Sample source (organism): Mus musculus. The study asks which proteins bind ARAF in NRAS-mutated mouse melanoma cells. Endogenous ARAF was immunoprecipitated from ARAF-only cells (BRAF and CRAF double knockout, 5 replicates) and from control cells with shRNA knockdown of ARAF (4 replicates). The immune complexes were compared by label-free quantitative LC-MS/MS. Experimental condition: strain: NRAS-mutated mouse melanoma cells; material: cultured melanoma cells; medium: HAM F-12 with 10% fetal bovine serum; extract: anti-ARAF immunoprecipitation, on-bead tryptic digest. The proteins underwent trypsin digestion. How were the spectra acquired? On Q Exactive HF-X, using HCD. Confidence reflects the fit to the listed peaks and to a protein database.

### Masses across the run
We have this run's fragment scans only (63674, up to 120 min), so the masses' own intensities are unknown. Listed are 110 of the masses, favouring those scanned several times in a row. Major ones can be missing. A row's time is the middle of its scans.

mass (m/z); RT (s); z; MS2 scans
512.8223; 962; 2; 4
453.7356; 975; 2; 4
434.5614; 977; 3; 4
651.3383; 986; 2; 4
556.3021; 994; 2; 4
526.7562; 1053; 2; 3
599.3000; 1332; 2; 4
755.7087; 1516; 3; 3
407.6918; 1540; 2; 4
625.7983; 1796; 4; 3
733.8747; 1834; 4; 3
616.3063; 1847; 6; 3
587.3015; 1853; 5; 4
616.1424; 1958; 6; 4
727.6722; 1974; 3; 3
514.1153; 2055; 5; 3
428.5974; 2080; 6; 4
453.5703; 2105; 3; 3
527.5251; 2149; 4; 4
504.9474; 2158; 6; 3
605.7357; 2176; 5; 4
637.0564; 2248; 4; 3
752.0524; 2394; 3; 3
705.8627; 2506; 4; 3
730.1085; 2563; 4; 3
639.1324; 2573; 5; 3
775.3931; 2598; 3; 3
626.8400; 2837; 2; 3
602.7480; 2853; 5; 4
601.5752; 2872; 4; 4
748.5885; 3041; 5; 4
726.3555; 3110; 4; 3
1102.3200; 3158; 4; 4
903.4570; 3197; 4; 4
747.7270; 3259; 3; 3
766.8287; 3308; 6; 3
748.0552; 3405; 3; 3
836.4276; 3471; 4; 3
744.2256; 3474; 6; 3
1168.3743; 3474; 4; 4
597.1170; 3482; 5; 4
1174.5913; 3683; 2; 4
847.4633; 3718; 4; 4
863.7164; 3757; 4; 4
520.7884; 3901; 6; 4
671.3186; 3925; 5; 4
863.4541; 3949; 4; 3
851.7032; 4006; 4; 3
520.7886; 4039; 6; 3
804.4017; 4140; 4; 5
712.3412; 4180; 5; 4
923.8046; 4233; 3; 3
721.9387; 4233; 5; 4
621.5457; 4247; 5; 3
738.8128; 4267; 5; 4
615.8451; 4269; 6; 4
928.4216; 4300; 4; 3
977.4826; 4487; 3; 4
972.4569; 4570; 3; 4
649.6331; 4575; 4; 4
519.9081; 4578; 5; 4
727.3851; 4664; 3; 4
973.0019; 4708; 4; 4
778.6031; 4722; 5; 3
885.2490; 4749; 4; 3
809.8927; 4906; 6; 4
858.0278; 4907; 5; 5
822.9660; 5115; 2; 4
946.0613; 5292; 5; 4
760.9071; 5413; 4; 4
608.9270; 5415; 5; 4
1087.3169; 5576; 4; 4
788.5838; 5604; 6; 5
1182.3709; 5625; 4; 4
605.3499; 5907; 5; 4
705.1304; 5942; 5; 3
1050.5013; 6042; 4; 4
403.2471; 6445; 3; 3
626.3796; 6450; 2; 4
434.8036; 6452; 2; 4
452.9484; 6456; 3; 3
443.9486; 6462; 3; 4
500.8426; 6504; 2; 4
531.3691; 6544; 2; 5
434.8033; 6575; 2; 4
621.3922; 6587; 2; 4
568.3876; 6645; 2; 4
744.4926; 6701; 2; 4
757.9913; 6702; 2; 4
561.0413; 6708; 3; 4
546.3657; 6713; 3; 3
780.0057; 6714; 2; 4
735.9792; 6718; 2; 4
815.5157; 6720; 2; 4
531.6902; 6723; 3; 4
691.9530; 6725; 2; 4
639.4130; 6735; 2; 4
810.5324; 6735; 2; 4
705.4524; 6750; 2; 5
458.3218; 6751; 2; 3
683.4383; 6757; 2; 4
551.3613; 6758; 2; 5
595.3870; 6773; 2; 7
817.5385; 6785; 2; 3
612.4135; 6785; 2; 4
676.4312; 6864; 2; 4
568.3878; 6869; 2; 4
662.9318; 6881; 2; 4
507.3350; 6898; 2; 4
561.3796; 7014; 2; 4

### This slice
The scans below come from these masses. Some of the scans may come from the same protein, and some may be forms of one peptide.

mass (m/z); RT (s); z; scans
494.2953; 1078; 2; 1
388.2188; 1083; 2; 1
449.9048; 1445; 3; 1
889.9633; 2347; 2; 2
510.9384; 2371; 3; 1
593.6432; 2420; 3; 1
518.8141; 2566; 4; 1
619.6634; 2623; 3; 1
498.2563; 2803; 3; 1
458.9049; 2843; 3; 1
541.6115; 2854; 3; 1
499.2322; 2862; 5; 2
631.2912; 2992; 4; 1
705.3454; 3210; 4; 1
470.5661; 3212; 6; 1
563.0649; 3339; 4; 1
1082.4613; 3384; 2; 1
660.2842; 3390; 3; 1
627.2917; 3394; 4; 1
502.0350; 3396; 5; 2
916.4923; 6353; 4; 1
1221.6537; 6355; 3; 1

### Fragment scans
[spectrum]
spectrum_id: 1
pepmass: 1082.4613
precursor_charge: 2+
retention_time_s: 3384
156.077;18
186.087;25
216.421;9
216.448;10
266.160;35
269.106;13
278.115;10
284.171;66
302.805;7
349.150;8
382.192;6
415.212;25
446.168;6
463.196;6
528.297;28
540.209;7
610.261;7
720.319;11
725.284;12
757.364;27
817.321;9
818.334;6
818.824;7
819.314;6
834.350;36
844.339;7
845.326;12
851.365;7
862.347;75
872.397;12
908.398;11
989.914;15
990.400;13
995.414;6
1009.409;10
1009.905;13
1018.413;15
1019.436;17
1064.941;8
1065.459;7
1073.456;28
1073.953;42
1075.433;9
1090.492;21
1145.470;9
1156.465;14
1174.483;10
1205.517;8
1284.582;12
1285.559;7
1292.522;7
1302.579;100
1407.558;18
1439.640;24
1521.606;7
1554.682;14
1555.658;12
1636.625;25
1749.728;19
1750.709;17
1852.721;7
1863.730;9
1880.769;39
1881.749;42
Candidates, best first:
- GQYNFDHPDAFDNDLMHK: 99%
Peak annotations:
| m/z | ion |
|---|---|
| 1302.579 | y11 |
| 862.347 | b7 |
| 284.171 | y2 |
| 1073.953 | prec-NH3(2+) |
| 1880.769 | b16 |
| 834.350 | a7 |
| 266.160 | y2-H2O |
| 1073.456 | prec-H2O(2+) |
| 528.297 | y4 |
| 757.364 | y6 |
| 415.212 | y3 |
| 186.087 | b2 |
| 1636.625 | b14 |
| 1439.640 | y12 |
| 1090.492 | y9 |
| 1749.728 | b15 |
| 1407.558 | b12 |
| 989.914 | y16(2+) |
| 1554.682 | y13 |
| 269.106 | internal-MH |
| 1009.905 | b17(2+) 13C |
| 872.397 | y7 |
| 725.284 | b6 |
| 1284.582 | y11-H2O |
| 845.326 | b7-NH3 |
| 720.319 | y12(2+) |
| 908.398 | y15(2+) |
| 1009.409 | b17(2+) |
| 278.115 | internal-YN |
| 1145.470 | b10 |
| 1863.730 | b16-NH3 |
| 1205.517 | y10 |
| 349.150 | b3 |
| 1292.522 | b11 |
| 844.339 | b7-H2O |
| 1521.606 | b13 |
| 540.209 | internal-YNFD |
| 818.824 | b14(2+) |
| 610.261 | b5 |
| 1285.559 | y11-NH3 |
| 851.365 | y14(2+) |
| 446.168 | b4-NH3 |
| 463.196 | b4 |
| 382.192 | internal-LMH |

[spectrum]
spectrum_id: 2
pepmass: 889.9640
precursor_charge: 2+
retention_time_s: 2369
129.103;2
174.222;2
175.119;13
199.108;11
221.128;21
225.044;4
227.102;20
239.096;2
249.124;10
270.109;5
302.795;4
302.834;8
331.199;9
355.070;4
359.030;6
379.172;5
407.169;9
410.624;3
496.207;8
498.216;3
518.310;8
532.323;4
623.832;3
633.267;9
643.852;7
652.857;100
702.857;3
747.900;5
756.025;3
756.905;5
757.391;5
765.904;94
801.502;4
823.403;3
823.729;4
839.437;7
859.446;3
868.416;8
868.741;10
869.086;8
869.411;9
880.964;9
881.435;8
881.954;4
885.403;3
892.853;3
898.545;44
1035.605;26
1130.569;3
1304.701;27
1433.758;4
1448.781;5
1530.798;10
Candidates, best first:
- TFPEPGDHPGVLATGKR: 99%
Peak annotations:
| m/z | ion |
|---|---|
| 652.857 | y13(2+) |
| 765.904 | y15(2+) |
| 898.545 | y9 |
| 1304.701 | y13 |
| 1035.605 | y10 |
| 221.128 | a2 |
| 227.102 | internal-PE |
| 175.119 | y1 |
| 199.108 | internal-PE-CO |
| 249.124 | b2 |
| 1530.798 | y15 |
| 633.267 | internal-PEPGDH |
| 407.169 | internal-PGDH |
| 880.964 | prec-H2O(2+) |
| 518.310 | y10(2+) |
| 496.207 | internal-PEPGD |
| 881.435 | prec-NH3(2+) |
| 839.437 | y16(2+) |
| 643.852 | y13-H2O(2+) |
| 270.109 | internal-PGD |
| 757.391 | y15-NH3(2+) |
| 756.905 | y15-H2O(2+) |
| 801.502 | y8 |
| 1433.758 | y14 |
| 532.323 | y5 |

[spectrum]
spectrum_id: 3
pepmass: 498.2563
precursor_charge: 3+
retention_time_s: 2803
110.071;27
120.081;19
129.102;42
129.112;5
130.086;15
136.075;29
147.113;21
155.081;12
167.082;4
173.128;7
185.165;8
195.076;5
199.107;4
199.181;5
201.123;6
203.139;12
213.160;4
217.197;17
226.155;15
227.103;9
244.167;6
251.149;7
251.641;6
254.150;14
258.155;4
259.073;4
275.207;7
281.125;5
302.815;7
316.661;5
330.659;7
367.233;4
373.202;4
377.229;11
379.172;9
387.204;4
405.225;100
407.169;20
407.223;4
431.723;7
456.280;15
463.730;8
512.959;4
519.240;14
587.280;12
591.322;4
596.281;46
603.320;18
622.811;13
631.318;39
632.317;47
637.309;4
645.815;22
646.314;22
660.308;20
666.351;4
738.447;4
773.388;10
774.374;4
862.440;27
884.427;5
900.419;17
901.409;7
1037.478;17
Candidates, best first:
- RTFPEPGDHPGVLA: 99%
Peak annotations:
| m/z | ion |
|---|---|
| 405.225 | b3 |
| 596.281 | b11(2+) |
| 631.318 | b5 |
| 110.071 | imm H |
| 862.440 | y9 |
| 646.314 | b12(2+) 13C |
| 645.815 | b12(2+) |
| 407.169 | internal-PGDH |
| 120.081 | imm F |
| 603.320 | a5 |
| 900.419 | b8 |
| 1037.478 | b9 |
| 456.280 | y5 |
| 519.240 | b9(2+) |
| 254.150 | internal-PGV |
| 155.081 | internal-PG |
| 203.139 | y2 |
| 587.280 | b11-H2O(2+) |
| 377.229 | a3 |
| 227.103 | internal-PE |
| 185.165 | internal-VL-CO |
| 431.723 | y9(2+) |
| 251.641 | b4(2+) |
| 129.112 | a1 |
| 258.155 | b2 |
| 213.160 | internal-VL |
| 199.107 | internal-PE-CO |
| 367.233 | internal-PGVL |

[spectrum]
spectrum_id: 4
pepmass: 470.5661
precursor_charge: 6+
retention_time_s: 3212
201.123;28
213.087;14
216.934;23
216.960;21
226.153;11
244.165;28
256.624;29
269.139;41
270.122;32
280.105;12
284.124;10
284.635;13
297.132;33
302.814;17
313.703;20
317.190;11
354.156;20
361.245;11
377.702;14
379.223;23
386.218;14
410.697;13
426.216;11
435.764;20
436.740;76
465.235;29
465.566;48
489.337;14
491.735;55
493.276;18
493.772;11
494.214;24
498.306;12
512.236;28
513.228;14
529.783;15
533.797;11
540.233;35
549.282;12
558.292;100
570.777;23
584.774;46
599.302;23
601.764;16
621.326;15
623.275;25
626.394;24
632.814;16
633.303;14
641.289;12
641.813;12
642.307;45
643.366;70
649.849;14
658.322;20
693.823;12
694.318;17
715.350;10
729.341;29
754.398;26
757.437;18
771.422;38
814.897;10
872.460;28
Candidates, best first:
- ALKGQYNFDHPDAFDNDLMHKTLK: 90%
Peak annotations:
| m/z | ion |
|---|---|
| 729.341 | b13(2+) |
| 626.394 | y5 |
| 599.302 | y10-NH3(2+) |
| 379.223 | y6(2+) |
| 313.703 | y5(2+) |
| 435.764 | y7(2+) |
| 757.437 | y6 |
| 493.276 | y8(2+) |
| 489.337 | y4 |
| 693.823 | b12(2+) |
| 498.306 | b5 |
| 361.245 | y3 |

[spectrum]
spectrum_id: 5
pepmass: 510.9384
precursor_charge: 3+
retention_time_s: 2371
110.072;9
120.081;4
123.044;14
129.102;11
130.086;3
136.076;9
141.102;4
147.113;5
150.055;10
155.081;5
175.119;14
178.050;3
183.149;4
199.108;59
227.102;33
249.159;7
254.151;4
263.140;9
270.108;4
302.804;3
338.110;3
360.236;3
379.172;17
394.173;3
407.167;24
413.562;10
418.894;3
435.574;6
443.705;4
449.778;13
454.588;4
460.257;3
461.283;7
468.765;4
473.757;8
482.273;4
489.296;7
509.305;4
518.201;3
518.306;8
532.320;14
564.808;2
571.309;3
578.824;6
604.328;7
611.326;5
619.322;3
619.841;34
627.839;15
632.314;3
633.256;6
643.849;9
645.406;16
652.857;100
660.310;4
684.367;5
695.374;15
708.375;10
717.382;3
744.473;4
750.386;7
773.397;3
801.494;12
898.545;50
Against scan 2, this peptide measures about 248.12 Da lighter. Recurring here: that scan's y1, y5, y8, y9, y10(2+) and y13(2+).
Candidates, best first:
- PEPGDHPGVLATGKR: 99%
Peak annotations:
| m/z | ion |
|---|---|
| 652.857 | y13(2+) |
| 199.108 | a2 |
| 898.545 | y9 |
| 227.102 | b2 |
| 407.167 | internal-PGDH |
| 645.406 | y6 |
| 532.320 | y5 |
| 175.119 | y1 |
| 449.778 | y9(2+) |
| 801.494 | y8 |
| 708.375 | y14-H2O(2+) |
| 643.849 | y13-H2O(2+) |
| 110.072 | imm H |
| 518.306 | y10(2+) |
| 461.283 | y4 |
| 604.328 | y12(2+) |
| 435.574 | y13(3+) |
| 155.081 | internal-PG |
| 270.108 | internal-PGD |
| 509.305 | y10-H2O(2+) |
| 744.473 | y7 |
| 254.151 | internal-PGV |
| 443.705 | b9(2+) |
| 717.382 | y14(2+) |
| 394.173 | b8(2+) |
| 360.236 | y3 |

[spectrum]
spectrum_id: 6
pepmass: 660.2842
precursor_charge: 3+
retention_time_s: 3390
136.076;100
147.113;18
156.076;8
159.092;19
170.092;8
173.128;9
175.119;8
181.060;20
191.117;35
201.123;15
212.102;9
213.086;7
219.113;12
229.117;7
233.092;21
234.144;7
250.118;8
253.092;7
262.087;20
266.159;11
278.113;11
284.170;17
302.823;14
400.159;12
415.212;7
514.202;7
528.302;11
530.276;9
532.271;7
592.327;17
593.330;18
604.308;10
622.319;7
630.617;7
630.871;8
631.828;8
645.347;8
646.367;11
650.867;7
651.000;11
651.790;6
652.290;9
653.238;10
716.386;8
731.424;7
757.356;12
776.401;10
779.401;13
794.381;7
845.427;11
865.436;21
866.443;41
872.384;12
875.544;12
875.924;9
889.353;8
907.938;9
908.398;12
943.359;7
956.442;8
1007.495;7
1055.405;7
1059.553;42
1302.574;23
Against scan 1, this peptide measures about 185.08 Da lighter. Shared peaks include scan 1's y2, y3, y4, y6, y7, y11 and y15(2+). Shifted by that mass: scan 1's b4 to 278.113 (b2 here).
Candidates, best first:
- YNFDHPDAFDNDLMHK: 99%
Peak annotations:
| m/z | ion |
|---|---|
| 136.076 | imm Y |
| 1302.574 | y11 |
| 147.113 | y1 |
| 284.170 | y2 |
| 908.398 | y15(2+) |
| 757.356 | y6 |
| 872.384 | y7 |
| 400.159 | internal-FDH |
| 278.113 | b2 |
| 266.159 | y2-H2O |
| 528.302 | y4 |
| 652.290 | y11(2+) 13C |
| 250.118 | a2 |
| 889.353 | b7 |
| 415.212 | y3 |
| 514.202 | internal-NFDH |
| 943.359 | b8-NH3 |
| 651.790 | y11(2+) |

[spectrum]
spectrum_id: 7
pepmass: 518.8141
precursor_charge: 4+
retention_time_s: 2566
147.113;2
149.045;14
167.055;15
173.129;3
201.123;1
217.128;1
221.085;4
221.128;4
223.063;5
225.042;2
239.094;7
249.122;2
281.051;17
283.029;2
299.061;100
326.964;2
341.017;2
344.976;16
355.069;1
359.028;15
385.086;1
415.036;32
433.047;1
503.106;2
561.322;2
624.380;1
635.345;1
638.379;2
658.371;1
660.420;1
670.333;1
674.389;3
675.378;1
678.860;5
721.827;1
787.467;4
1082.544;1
Candidates, best first:
- VVEARPARPVTVHSISLLK: 60%
Peak annotations:
| m/z | ion |
|---|---|
| 147.113 | y1 |
| 638.379 | b12(2+) |
| 635.345 | b6-NH3 |
| 660.420 | y6 |

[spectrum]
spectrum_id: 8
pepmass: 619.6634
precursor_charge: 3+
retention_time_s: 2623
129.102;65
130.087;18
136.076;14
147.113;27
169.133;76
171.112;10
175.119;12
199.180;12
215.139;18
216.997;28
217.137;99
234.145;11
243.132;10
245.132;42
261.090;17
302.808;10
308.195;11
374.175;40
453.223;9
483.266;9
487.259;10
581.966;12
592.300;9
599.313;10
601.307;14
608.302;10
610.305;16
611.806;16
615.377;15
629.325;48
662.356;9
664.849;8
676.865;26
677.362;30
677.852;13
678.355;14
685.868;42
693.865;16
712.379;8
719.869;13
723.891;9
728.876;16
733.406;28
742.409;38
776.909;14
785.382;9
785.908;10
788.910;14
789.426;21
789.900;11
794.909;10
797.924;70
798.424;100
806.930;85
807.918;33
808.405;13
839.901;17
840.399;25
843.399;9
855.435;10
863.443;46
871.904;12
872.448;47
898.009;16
Candidates, best first:
- IMELLGQNEVDRRQR: 99%
Peak annotations:
| m/z | ion |
|---|---|
| 798.424 | y13-NH3(2+) |
| 217.137 | a2 |
| 806.930 | y13(2+) |
| 797.924 | y13-H2O(2+) |
| 629.325 | y10(2+) |
| 872.448 | y14(2+) |
| 863.443 | y14-H2O(2+) |
| 245.132 | b2 |
| 685.868 | y11(2+) |
| 374.175 | b3 |
| 742.409 | y12(2+) |
| 677.362 | y11-H2O(2+) 13C |
| 733.406 | y12-H2O(2+) |
| 676.865 | y11-H2O(2+) |
| 215.139 | internal-EL-CO |
| 261.090 | internal-ME |
| 615.377 | y4 |
| 175.119 | y1 |
| 581.966 | y14(3+) |
| 308.195 | y4(2+) |
| 243.132 | internal-EL |
| 171.112 | internal-LG |
| 487.259 | b4 |
| 592.300 | y9-NH3(2+) |

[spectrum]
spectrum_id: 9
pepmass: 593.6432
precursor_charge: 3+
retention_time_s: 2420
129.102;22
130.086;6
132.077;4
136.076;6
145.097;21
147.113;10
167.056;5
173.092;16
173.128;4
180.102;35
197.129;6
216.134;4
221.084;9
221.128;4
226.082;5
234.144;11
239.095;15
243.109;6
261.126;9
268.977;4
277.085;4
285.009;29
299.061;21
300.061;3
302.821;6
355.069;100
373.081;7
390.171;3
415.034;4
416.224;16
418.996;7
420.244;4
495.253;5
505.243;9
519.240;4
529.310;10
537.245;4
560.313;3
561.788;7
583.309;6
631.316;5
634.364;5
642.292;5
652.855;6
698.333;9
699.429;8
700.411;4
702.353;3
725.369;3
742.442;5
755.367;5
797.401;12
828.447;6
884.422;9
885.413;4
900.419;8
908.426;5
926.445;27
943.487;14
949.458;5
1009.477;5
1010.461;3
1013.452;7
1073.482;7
Compared with scan 3, the neutral mass is about 286.16 Da heavier. The peaks in common include scan 3's b5, b8 and b9(2+). Shifted by that mass: that scan's y5 to 742.442 (y8 here).
Candidates, best first:
- RTFPEPGDHPGVLATGK: 90%
Peak annotations:
| m/z | ion |
|---|---|
| 180.102 | y4-NH3(2+) |
| 129.102 | y1-H2O |
| 147.113 | y1 |
| 900.419 | b8 |
| 130.086 | y1-NH3 |
| 742.442 | y8 |
| 631.316 | b5 |
| 519.240 | b9(2+) |
| 702.353 | b13(2+) |
Probably co-isolated: IM(ox)EVDYSVSK [z=2] - y2 234.144, b2 261.126, y4 420.244, y5 583.309, y6 698.333, y7 797.401, y8 926.445, y9 1073.482

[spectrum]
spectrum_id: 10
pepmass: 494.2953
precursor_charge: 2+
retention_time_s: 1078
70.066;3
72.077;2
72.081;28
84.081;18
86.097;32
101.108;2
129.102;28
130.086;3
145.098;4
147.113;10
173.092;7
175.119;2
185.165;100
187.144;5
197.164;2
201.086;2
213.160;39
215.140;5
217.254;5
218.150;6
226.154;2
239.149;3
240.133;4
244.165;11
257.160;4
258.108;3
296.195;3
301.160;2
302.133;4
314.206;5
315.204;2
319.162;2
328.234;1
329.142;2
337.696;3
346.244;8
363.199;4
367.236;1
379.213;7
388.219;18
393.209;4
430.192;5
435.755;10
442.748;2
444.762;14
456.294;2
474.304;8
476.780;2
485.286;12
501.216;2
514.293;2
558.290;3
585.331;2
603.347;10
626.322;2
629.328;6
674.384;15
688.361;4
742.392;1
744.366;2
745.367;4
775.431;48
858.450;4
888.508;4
Candidates, best first:
- VLTAEQKAK: 99%
Peak annotations:
| m/z | ion |
|---|---|
| 185.165 | a2 |
| 775.431 | y7 |
| 213.160 | b2 |
| 86.097 | imm L/I |
| 129.102 | y1-H2O |
| 72.081 | imm V |
| 84.081 | imm K-NH3 |
| 388.219 | y7(2+) |
| 674.384 | y6 |
| 444.762 | y8(2+) |
| 485.286 | prec-H2O(2+) |
| 147.113 | y1 |
| 435.755 | y8-H2O(2+) |
| 603.347 | y5 |
| 474.304 | y4 |
| 346.244 | y3 |
| 173.092 | internal-TA |
| 379.213 | y7-H2O(2+) |
| 218.150 | y2 |
| 314.206 | b3 |
| 430.192 | internal-TAEQ |
| 187.144 | internal-LT-CO |
| 215.140 | internal-LT |
| 145.098 | internal-TA-CO |
| 257.160 | internal-QK |
| 302.133 | internal-TAE |
| 888.508 | y8 |
| 130.086 | y1-NH3 |
| 258.108 | internal-EQ |
| 296.195 | b3-H2O |
| 337.696 | y6(2+) |
| 101.108 | imm K |
| 585.331 | y5-H2O |
| 514.293 | b5 |
| 456.294 | y4-H2O |
| 201.086 | internal-AE |
| 367.236 | b4-H2O |
| 328.234 | y3-H2O |

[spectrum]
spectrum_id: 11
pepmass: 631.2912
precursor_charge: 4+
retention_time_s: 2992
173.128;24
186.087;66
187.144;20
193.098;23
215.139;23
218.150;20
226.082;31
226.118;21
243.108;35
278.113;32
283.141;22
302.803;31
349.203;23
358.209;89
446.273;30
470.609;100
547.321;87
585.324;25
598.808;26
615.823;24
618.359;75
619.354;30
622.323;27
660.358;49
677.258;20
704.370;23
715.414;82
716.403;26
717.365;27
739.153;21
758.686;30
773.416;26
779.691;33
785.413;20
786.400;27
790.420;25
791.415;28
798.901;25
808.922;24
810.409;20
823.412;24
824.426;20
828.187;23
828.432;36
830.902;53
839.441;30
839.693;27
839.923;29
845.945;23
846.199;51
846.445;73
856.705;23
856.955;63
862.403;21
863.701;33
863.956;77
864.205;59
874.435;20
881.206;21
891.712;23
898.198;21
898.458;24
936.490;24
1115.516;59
Candidates, best first:
- GQYNFDHPDAFDNDLM(ox)HKTLK: 60%
Peak annotations:
| m/z | ion |
|---|---|
| 186.087 | b2 |
| 830.902 | y14(2+) |
| 779.691 | y19(3+) |
| 798.901 | y14-CH4SO(2+) |
| 615.823 | y10(2+) |

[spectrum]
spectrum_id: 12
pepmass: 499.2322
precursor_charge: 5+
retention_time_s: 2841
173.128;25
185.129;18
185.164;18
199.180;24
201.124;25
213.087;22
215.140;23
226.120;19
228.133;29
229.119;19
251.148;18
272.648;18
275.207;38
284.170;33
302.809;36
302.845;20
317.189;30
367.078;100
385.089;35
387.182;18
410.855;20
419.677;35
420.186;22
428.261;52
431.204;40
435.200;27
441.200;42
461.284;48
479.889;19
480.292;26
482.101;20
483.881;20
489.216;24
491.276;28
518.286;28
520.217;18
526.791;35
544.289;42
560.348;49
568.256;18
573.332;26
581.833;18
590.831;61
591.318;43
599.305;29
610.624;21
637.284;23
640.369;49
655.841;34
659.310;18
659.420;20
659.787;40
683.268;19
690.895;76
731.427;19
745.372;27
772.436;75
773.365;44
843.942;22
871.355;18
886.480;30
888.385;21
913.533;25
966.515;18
Candidates, best first:
- ALKGQYNFDHPDAFDNDLM(ox)HK: 90%
Peak annotations:
| m/z | ion |
|---|---|
| 773.365 | y6 |
| 544.289 | y4 |
| 431.204 | y3 |
| 659.787 | y11(2+) |
| 284.170 | y2 |
| 480.292 | b5-H2O |
| 888.385 | y7 |
| 871.355 | y7-NH3 |
| 387.182 | y6(2+) |
| 659.310 | y5 |
| 185.129 | b2 |
| 272.648 | y4(2+) |

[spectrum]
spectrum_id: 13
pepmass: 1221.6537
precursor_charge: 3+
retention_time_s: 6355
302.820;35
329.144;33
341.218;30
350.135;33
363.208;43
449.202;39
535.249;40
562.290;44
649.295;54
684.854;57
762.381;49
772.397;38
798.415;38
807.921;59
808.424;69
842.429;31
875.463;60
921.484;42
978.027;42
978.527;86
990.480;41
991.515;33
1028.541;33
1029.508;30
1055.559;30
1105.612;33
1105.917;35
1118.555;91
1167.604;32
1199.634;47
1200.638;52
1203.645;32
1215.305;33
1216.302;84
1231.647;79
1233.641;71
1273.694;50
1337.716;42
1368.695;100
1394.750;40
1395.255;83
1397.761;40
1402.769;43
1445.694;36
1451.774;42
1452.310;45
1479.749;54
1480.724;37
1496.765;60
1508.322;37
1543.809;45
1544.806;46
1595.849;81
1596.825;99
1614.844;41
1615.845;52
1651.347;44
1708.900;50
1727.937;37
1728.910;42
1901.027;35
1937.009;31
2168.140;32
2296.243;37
Candidates, best first:
- YADVIIPRGVDNMVAINLIVQHIQDILNGDLCK: 99%
Peak annotations:
| m/z | ion |
|---|---|
| 1368.695 | y12 |
| 1596.825 | b15-H2O |
| 1118.555 | y10 |
| 978.527 | b18(2+) 13C |
| 1395.255 | b25(2+) 13C |
| 1595.849 | y14 |
| 1231.647 | y11 |
| 808.424 | b15(2+) 13C |
| 875.463 | y8 |
| 1496.765 | y13 |
| 807.921 | b15(2+) |
| 684.854 | y12(2+) |
| 649.295 | y6 |
| 1479.749 | y13-NH3 |
| 1615.845 | b15 13C |
| 1200.638 | b11 13C |
| 1708.900 | y15 |
| 762.381 | y7 |
| 1199.634 | b11 |
| 1544.806 | b14 13C |
| 1543.809 | b14 |
| 562.290 | b5 |
| 363.208 | y3 |
| 921.484 | b17(2+) |
| 978.027 | b18(2+) |
| 990.480 | y9 |
| 1614.844 | b15 |
| 1394.750 | b25(2+) |
| 535.249 | y5 |
| 449.202 | b4 |
| 798.415 | y14(2+) |
| 772.397 | b14(2+) |
| 1727.937 | b16 |
| 350.135 | b3 |
| 329.144 | internal-VDN |
| 1937.009 | b18-H2O |
| 341.218 | internal-INL |

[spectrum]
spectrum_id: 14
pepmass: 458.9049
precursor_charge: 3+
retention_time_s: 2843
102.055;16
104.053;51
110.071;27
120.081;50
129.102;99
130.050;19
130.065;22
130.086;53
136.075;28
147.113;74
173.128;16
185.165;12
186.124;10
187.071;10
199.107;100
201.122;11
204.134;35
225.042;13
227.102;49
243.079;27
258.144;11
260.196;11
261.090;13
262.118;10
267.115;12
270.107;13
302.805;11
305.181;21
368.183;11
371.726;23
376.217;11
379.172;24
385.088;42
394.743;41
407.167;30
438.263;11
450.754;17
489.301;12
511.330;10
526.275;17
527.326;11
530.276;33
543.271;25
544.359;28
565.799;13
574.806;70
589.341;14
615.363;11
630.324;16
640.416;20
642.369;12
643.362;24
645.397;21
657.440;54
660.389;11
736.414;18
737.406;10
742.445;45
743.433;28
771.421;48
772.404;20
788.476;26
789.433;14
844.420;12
Against scan 5, this peptide measures about 156.10 Da lighter. The peaks in common include scan 5's b2. Shifted by that mass: that scan's y3 to 204.134 (y2 here), y4 to 305.181 (y3 here), y5 to 376.217 (y4 here), y6 to 489.301 (y5 here), y8 to 645.397 (y7 here).
Candidates, best first:
- PEPGDHPGVLATGK: 99%
Peak annotations:
| m/z | ion |
|---|---|
| 199.107 | a2 |
| 129.102 | y1-H2O |
| 147.113 | y1 |
| 574.806 | y12(2+) |
| 130.086 | y1-NH3 |
| 227.102 | b2 |
| 742.445 | y8 |
| 204.134 | y2 |
| 407.167 | internal-PGDH |
| 110.071 | imm H |
| 371.726 | y8(2+) |
| 305.181 | y3 |
| 645.397 | y7 |
| 526.275 | y11(2+) |
| 630.324 | y13-H2O(2+) |
| 102.055 | imm E |
| 565.799 | y12-H2O(2+) |
| 270.107 | internal-PGD |
| 489.301 | y5 |
| 376.217 | y4 |
| 186.124 | y2-H2O |

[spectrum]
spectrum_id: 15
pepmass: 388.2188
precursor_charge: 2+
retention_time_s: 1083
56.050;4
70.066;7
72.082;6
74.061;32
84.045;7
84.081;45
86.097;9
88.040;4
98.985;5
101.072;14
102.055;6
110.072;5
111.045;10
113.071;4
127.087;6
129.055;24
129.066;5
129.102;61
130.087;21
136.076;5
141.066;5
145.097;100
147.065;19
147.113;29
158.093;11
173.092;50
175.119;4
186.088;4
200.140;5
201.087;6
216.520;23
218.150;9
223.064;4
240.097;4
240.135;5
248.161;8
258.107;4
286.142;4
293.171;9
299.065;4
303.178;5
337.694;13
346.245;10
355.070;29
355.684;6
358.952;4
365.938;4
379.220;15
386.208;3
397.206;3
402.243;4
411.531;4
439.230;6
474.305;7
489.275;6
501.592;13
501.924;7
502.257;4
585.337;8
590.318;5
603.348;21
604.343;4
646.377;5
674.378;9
Relative to scan 10, this peptide measures about 212.15 Da lighter. Shared peaks include scan 10's y1, y2, y3, y4, y5, y6 and y6(2+).
Candidates, best first:
- TAEQKAK: 99%
Peak annotations:
| m/z | ion |
|---|---|
| 145.097 | a2 |
| 129.102 | y1-H2O |
| 173.092 | b2 |
| 84.081 | imm K-NH3 |
| 74.061 | a1 |
| 147.113 | y1 |
| 603.348 | y5 |
| 130.087 | y1-NH3 |
| 101.072 | imm Q |
| 337.694 | y6(2+) |
| 346.245 | y3 |
| 293.171 | y5-H2O(2+) |
| 218.150 | y2 |
| 674.378 | y6 |
| 585.337 | y5-H2O |
| 474.305 | y4 |
| 84.045 | imm E-H2O |
| 102.055 | imm E |
| 201.087 | internal-AE |
| 200.140 | y2-H2O |
| 240.097 | internal-EQ-H2O |
| 258.107 | internal-EQ |

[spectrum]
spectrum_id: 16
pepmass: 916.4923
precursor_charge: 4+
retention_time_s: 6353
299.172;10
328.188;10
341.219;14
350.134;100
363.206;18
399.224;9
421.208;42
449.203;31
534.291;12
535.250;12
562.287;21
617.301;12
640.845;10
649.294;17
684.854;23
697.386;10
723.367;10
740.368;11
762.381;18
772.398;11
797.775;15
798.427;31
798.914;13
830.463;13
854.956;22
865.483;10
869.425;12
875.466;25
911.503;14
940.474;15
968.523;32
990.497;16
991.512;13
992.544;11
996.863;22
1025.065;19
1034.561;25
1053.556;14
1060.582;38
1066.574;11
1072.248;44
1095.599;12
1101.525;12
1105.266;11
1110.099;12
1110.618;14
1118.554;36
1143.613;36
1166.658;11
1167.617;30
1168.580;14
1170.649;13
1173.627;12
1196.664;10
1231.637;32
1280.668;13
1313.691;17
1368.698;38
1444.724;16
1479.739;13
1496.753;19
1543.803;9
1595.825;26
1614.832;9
The same neutral mass as scan 13, in a different charge state and at about the same time. Recurring here: scan 13's y9, y10, y11, y12, y12(2+), y13, y14 and y14(2+).
Candidates, best first:
- YADVIIPRGVDNMVAINLIVQHIQDILNGDLCK: 99%
Peak annotations:
| m/z | ion |
|---|---|
| 350.134 | b3 |
| 1072.248 | y29(3+) |
| 421.208 | a4 |
| 1368.698 | y12 |
| 1060.582 | y19(2+) |
| 1143.613 | y31(3+) |
| 1118.554 | y10 |
| 968.523 | y17(2+) |
| 1231.637 | y11 |
| 449.203 | b4 |
| 798.427 | y14(2+) |
| 1595.825 | y14 |
| 1034.561 | b19(2+) |
| 875.466 | y8 |
| 684.854 | y12(2+) |
| 854.956 | y15(2+) |
| 996.863 | y27(3+) |
| 562.287 | b5 |
| 1496.753 | y13 |
| 1025.065 | y18(2+) |
| 762.381 | y7 |
| 363.206 | y3 |
| 649.294 | y6 |
| 1313.691 | b12 |
| 1444.724 | b13 |
| 990.497 | y9 |
| 911.503 | y16(2+) |
| 341.219 | internal-INL |
| 798.914 | b15-H2O(2+) |
| 1479.739 | y13-NH3 |
| 1101.525 | y10-NH3 |
| 534.291 | b10-NH3(2+) |
| 535.250 | y5 |
| 1110.099 | y20(2+) |
| 1105.266 | y30(3+) |
| 740.368 | y13-NH3(2+) |
| 772.398 | b14(2+) |
| 328.188 | internal-DVI |
| 299.172 | internal-AIN |
| 399.224 | internal-ADVI |
| 1614.832 | b15 |
| 1543.803 | b14 |

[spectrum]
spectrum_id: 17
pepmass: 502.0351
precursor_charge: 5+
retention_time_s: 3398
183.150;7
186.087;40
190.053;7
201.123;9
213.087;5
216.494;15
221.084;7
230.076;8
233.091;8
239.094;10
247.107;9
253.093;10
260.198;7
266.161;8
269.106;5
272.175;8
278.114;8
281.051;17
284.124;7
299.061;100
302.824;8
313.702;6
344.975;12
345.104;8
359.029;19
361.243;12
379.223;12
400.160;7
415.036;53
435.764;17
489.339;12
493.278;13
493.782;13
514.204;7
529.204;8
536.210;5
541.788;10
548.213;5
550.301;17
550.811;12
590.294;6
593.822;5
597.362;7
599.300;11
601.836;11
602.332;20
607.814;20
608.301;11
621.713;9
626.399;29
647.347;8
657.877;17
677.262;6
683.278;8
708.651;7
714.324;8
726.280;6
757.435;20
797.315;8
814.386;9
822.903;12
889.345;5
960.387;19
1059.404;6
Relative to scan 4, this peptide measures about 312.21 Da lighter. Recurring here: that scan's y3, y4, y5, y5(2+), y6, y6(2+), y7(2+) and y8(2+). Moved by the same mass: that scan's b5 to 186.087 (b2 here).
Candidates, best first:
- GQYNFDHPDAFDNDLMHKTLK: 99%
Peak annotations:
| m/z | ion |
|---|---|
| 186.087 | b2 |
| 626.399 | y5 |
| 607.814 | y10(2+) |
| 757.435 | y6 |
| 550.301 | y9(2+) |
| 435.764 | y7(2+) |
| 493.782 | y8(2+) 13C |
| 493.278 | y8(2+) |
| 822.903 | y14(2+) |
| 379.223 | y6(2+) |
| 361.243 | y3 |
| 489.339 | y4 |
| 599.300 | y10-NH3(2+) |
| 541.788 | y9-NH3(2+) |
| 814.386 | y14-NH3(2+) |
| 345.104 | internal-DND |
| 529.204 | b9-NH3(2+) |
| 260.198 | y2 |
| 284.124 | internal-PDA |
| 514.204 | internal-NFDH |
| 400.160 | internal-FDH |
| 313.702 | y5(2+) |

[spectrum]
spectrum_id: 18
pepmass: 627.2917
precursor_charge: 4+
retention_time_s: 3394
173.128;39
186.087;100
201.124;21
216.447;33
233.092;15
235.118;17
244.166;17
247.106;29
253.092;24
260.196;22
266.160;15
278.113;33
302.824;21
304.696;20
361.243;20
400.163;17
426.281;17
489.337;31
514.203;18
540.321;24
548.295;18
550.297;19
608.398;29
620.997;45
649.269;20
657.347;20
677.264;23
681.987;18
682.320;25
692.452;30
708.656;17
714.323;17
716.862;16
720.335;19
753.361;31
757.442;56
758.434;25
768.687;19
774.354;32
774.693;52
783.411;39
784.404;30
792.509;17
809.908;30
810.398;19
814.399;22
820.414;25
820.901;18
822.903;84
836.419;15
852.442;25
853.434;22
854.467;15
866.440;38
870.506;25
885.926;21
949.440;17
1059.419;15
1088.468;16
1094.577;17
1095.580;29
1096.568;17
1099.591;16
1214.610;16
The same neutral mass as scan 17, at another charge and at about the same time. Recurring here: scan 17's b2, y2, y3, y4, y6, y9(2+) and y14(2+).
Candidates, best first:
- GQYNFDHPDAFDNDLMHKTLK: 99%
Peak annotations:
| m/z | ion |
|---|---|
| 186.087 | b2 |
| 822.903 | y14(2+) |
| 757.442 | y6 |
| 774.693 | y19(3+) 13C |
| 774.354 | y19(3+) |
| 489.337 | y4 |
| 682.320 | y17(3+) 13C |
| 260.196 | y2 |
| 304.696 | y5-H2O(2+) |
| 361.243 | y3 |
| 550.297 | y9(2+) |
| 514.203 | internal-NFDH |
| 681.987 | y17(3+) |
| 400.163 | internal-FDH |
| 1214.610 | y10 |
| 716.862 | y12(2+) |
| 1099.591 | y9 |

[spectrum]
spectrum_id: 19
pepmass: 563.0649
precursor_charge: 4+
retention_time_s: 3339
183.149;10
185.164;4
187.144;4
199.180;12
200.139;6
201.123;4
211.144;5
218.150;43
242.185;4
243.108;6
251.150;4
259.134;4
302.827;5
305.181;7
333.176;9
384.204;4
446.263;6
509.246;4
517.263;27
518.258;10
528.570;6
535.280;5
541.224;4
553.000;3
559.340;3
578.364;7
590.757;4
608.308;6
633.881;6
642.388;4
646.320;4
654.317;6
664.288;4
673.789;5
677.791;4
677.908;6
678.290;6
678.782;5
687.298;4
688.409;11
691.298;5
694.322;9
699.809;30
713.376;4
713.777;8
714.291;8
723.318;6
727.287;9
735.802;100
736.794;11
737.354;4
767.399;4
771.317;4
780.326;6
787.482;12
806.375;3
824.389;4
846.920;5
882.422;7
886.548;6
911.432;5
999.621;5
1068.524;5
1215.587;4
Candidates, best first:
- VGHGGTLDSAAQGVLVVGIGRGTK: 90%
Peak annotations:
| m/z | ion |
|---|---|
| 787.482 | y8 |
| 688.409 | y7 |
| 578.364 | y12(2+) |
| 305.181 | y3 |
| 677.908 | y14(2+) |
| 886.548 | y9 |
| 633.881 | y13-NH3(2+) |
| 999.621 | y10 |
| 509.246 | b6 |
| 737.354 | b8 |
| 824.389 | b9 |
| 642.388 | y13(2+) |
| 806.375 | b9-H2O |
Probably co-isolated: LLKPTWVNHNGKPIFSVDIHPDGTK [z=5] - y5 517.263, y6 654.317, y7 767.399, y10 1068.524

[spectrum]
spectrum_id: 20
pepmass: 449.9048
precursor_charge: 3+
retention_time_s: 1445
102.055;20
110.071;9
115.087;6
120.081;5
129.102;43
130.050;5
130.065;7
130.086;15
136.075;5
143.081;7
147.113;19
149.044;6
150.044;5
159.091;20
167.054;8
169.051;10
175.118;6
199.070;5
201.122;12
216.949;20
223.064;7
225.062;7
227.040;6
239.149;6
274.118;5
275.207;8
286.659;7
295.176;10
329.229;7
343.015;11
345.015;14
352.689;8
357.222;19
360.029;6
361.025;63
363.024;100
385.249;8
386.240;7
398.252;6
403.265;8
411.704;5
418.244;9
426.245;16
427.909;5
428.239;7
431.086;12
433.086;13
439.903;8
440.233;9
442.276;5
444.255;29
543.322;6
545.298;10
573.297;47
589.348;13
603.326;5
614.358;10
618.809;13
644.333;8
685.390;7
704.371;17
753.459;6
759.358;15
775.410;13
Candidates, best first:
- RSLSEADWQKK: 99%
Peak annotations:
| m/z | ion |
|---|---|
| 573.297 | b5 |
| 129.102 | y1-H2O |
| 444.255 | b4 |
| 159.091 | imm W |
| 102.055 | imm E |
| 147.113 | y1 |
| 357.222 | b3 |
| 704.371 | y5 |
| 426.245 | b4-H2O |
| 759.358 | b7 |
| 130.086 | y1-NH3 |
| 589.348 | y4 |
| 775.410 | y6 |
| 295.176 | y4(2+) |
| 644.333 | b6 |
| 275.207 | y2 |
| 403.265 | y3 |
| 352.689 | y5(2+) |
| 286.659 | y4-NH3(2+) |
| 329.229 | a3 |
| 386.240 | y3-NH3 |

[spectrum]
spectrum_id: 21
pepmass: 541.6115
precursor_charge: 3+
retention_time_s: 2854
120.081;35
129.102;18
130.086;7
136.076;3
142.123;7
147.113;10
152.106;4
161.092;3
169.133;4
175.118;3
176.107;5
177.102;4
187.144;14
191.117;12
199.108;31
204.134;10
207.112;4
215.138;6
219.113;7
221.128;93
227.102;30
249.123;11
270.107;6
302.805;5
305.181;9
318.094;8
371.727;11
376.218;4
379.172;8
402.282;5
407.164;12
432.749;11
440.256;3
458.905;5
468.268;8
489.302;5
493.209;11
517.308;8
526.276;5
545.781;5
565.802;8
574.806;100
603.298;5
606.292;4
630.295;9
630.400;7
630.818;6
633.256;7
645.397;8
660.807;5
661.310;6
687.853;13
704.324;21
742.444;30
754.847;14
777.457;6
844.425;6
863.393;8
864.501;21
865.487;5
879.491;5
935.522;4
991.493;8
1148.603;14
Relative to scan 2, the neutral mass is about 156.10 Da lighter. Shared peaks include that scan's b2. Shifted by that mass, divided by the ion's charge: scan 2's y5 to 376.218 (y4 here), y8 to 645.397 (y7 here), y9 to 742.444 (y8 here), y10(2+) to 440.256 (y9(2+) here), y13 to 1148.603 (y12 here).
Candidates, best first:
- TFPEPGDHPGVLATGK: 99%
Peak annotations:
| m/z | ion |
|---|---|
| 574.806 | y12(2+) |
| 221.128 | a2 |
| 120.081 | imm F |
| 199.108 | internal-PE-CO |
| 742.444 | y8 |
| 227.102 | internal-PE |
| 129.102 | y1-H2O |
| 1148.603 | y12 |
| 687.853 | y14(2+) |
| 407.164 | internal-PGDH |
| 371.727 | y8(2+) |
| 249.123 | b2 |
| 204.134 | y2 |
| 147.113 | y1 |
| 305.181 | y3 |
| 645.397 | y7 |
| 565.802 | y12-H2O(2+) |
| 130.086 | y1-NH3 |
| 630.818 | y13-NH3(2+) |
| 270.107 | internal-PGD |
| 526.276 | y11(2+) |
| 489.302 | y5 |
| 458.905 | y14(3+) |
| 376.218 | y4 |
| 440.256 | y9(2+) |

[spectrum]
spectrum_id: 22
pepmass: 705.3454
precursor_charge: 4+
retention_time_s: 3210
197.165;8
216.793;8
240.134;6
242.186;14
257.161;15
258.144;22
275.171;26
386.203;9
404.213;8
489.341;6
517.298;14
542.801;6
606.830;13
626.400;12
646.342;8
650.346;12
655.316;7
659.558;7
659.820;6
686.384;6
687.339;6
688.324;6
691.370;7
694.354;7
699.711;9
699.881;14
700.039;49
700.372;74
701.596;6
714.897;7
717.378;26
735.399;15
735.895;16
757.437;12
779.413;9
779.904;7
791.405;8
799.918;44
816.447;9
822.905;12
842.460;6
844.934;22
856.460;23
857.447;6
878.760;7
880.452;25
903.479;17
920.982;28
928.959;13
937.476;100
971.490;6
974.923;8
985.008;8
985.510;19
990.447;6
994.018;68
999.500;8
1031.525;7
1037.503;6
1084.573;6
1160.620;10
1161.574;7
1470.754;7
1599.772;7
The same neutral mass as scan 4, in a different charge state and at about the same time. Shared peaks include scan 4's y4, y5 and y6.
Candidates, best first:
- ALKGQYNFDHPDAFDNDLMHKTLK: 90%
Peak annotations:
| m/z | ion |
|---|---|
| 822.905 | y14(2+) |
| 626.400 | y5 |
| 757.437 | y6 |
| 974.923 | b17(2+) |
| 878.760 | y22(3+) |
| 489.341 | y4 |
| 1037.503 | b9 |
Probably co-isolated: KLNAMERQLQSVAELEQK [z=3] - b2 242.186, y2 275.171, y3 404.213, y4 517.298, y5 646.342, y6 717.378, y7 816.447, y8 903.479

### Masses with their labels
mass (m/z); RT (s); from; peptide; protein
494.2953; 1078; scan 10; VLTAEQKAK; Uck1
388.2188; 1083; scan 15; TAEQKAK; Uck1
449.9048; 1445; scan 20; RSLSEADWQKK; Msrb2
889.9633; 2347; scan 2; TFPEPGDHPGVLATGKR; Uck1
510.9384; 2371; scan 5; PEPGDHPGVLATGKR; Uck1
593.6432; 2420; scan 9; RTFPEPGDHPGVLATGK; Uck1
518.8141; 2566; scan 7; VVEARPARPVTVHSISLLK (uncertain); Trub1, if the peptide is right
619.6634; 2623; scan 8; IMELLGQNEVDRRQR; Uck1
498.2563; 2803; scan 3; RTFPEPGDHPGVLA; Uck1
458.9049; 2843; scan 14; PEPGDHPGVLATGK; Uck1
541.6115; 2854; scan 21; TFPEPGDHPGVLATGK; Uck1
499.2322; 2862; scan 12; ALKGQYNFDHPDAFDNDLM(ox)HK; Uck1
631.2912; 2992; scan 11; GQYNFDHPDAFDNDLM(ox)HKTLK (uncertain); Uck1, if the peptide is right
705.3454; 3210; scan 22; ALKGQYNFDHPDAFDNDLMHKTLK; Uck1
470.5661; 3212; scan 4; ALKGQYNFDHPDAFDNDLMHKTLK; Uck1
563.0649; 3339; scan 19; VGHGGTLDSAAQGVLVVGIGRGTK; Trub1
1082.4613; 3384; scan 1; GQYNFDHPDAFDNDLMHK; Uck1
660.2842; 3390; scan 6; YNFDHPDAFDNDLMHK; Uck1
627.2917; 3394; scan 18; GQYNFDHPDAFDNDLMHKTLK; Uck1
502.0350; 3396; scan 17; GQYNFDHPDAFDNDLMHKTLK; Uck1
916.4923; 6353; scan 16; YADVIIPRGVDNMVAINLIVQHIQDILNGDLCK; Uck1
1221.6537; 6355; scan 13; YADVIIPRGVDNMVAINLIVQHIQDILNGDLCK; Uck1

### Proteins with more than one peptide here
- Scans 1, 2, 3, 4, 5, 6, 8, 9, 10, 12, 13, 14, 15, 16, 17, 18, 21 and 22: 15 peptides of Uridine-cytidine kinase 1 (Uck1, P52623). These scans cover residues 43-57, 70-102, 205-237 and 250-267 of its 277 residues. Scan 11 may belong here too.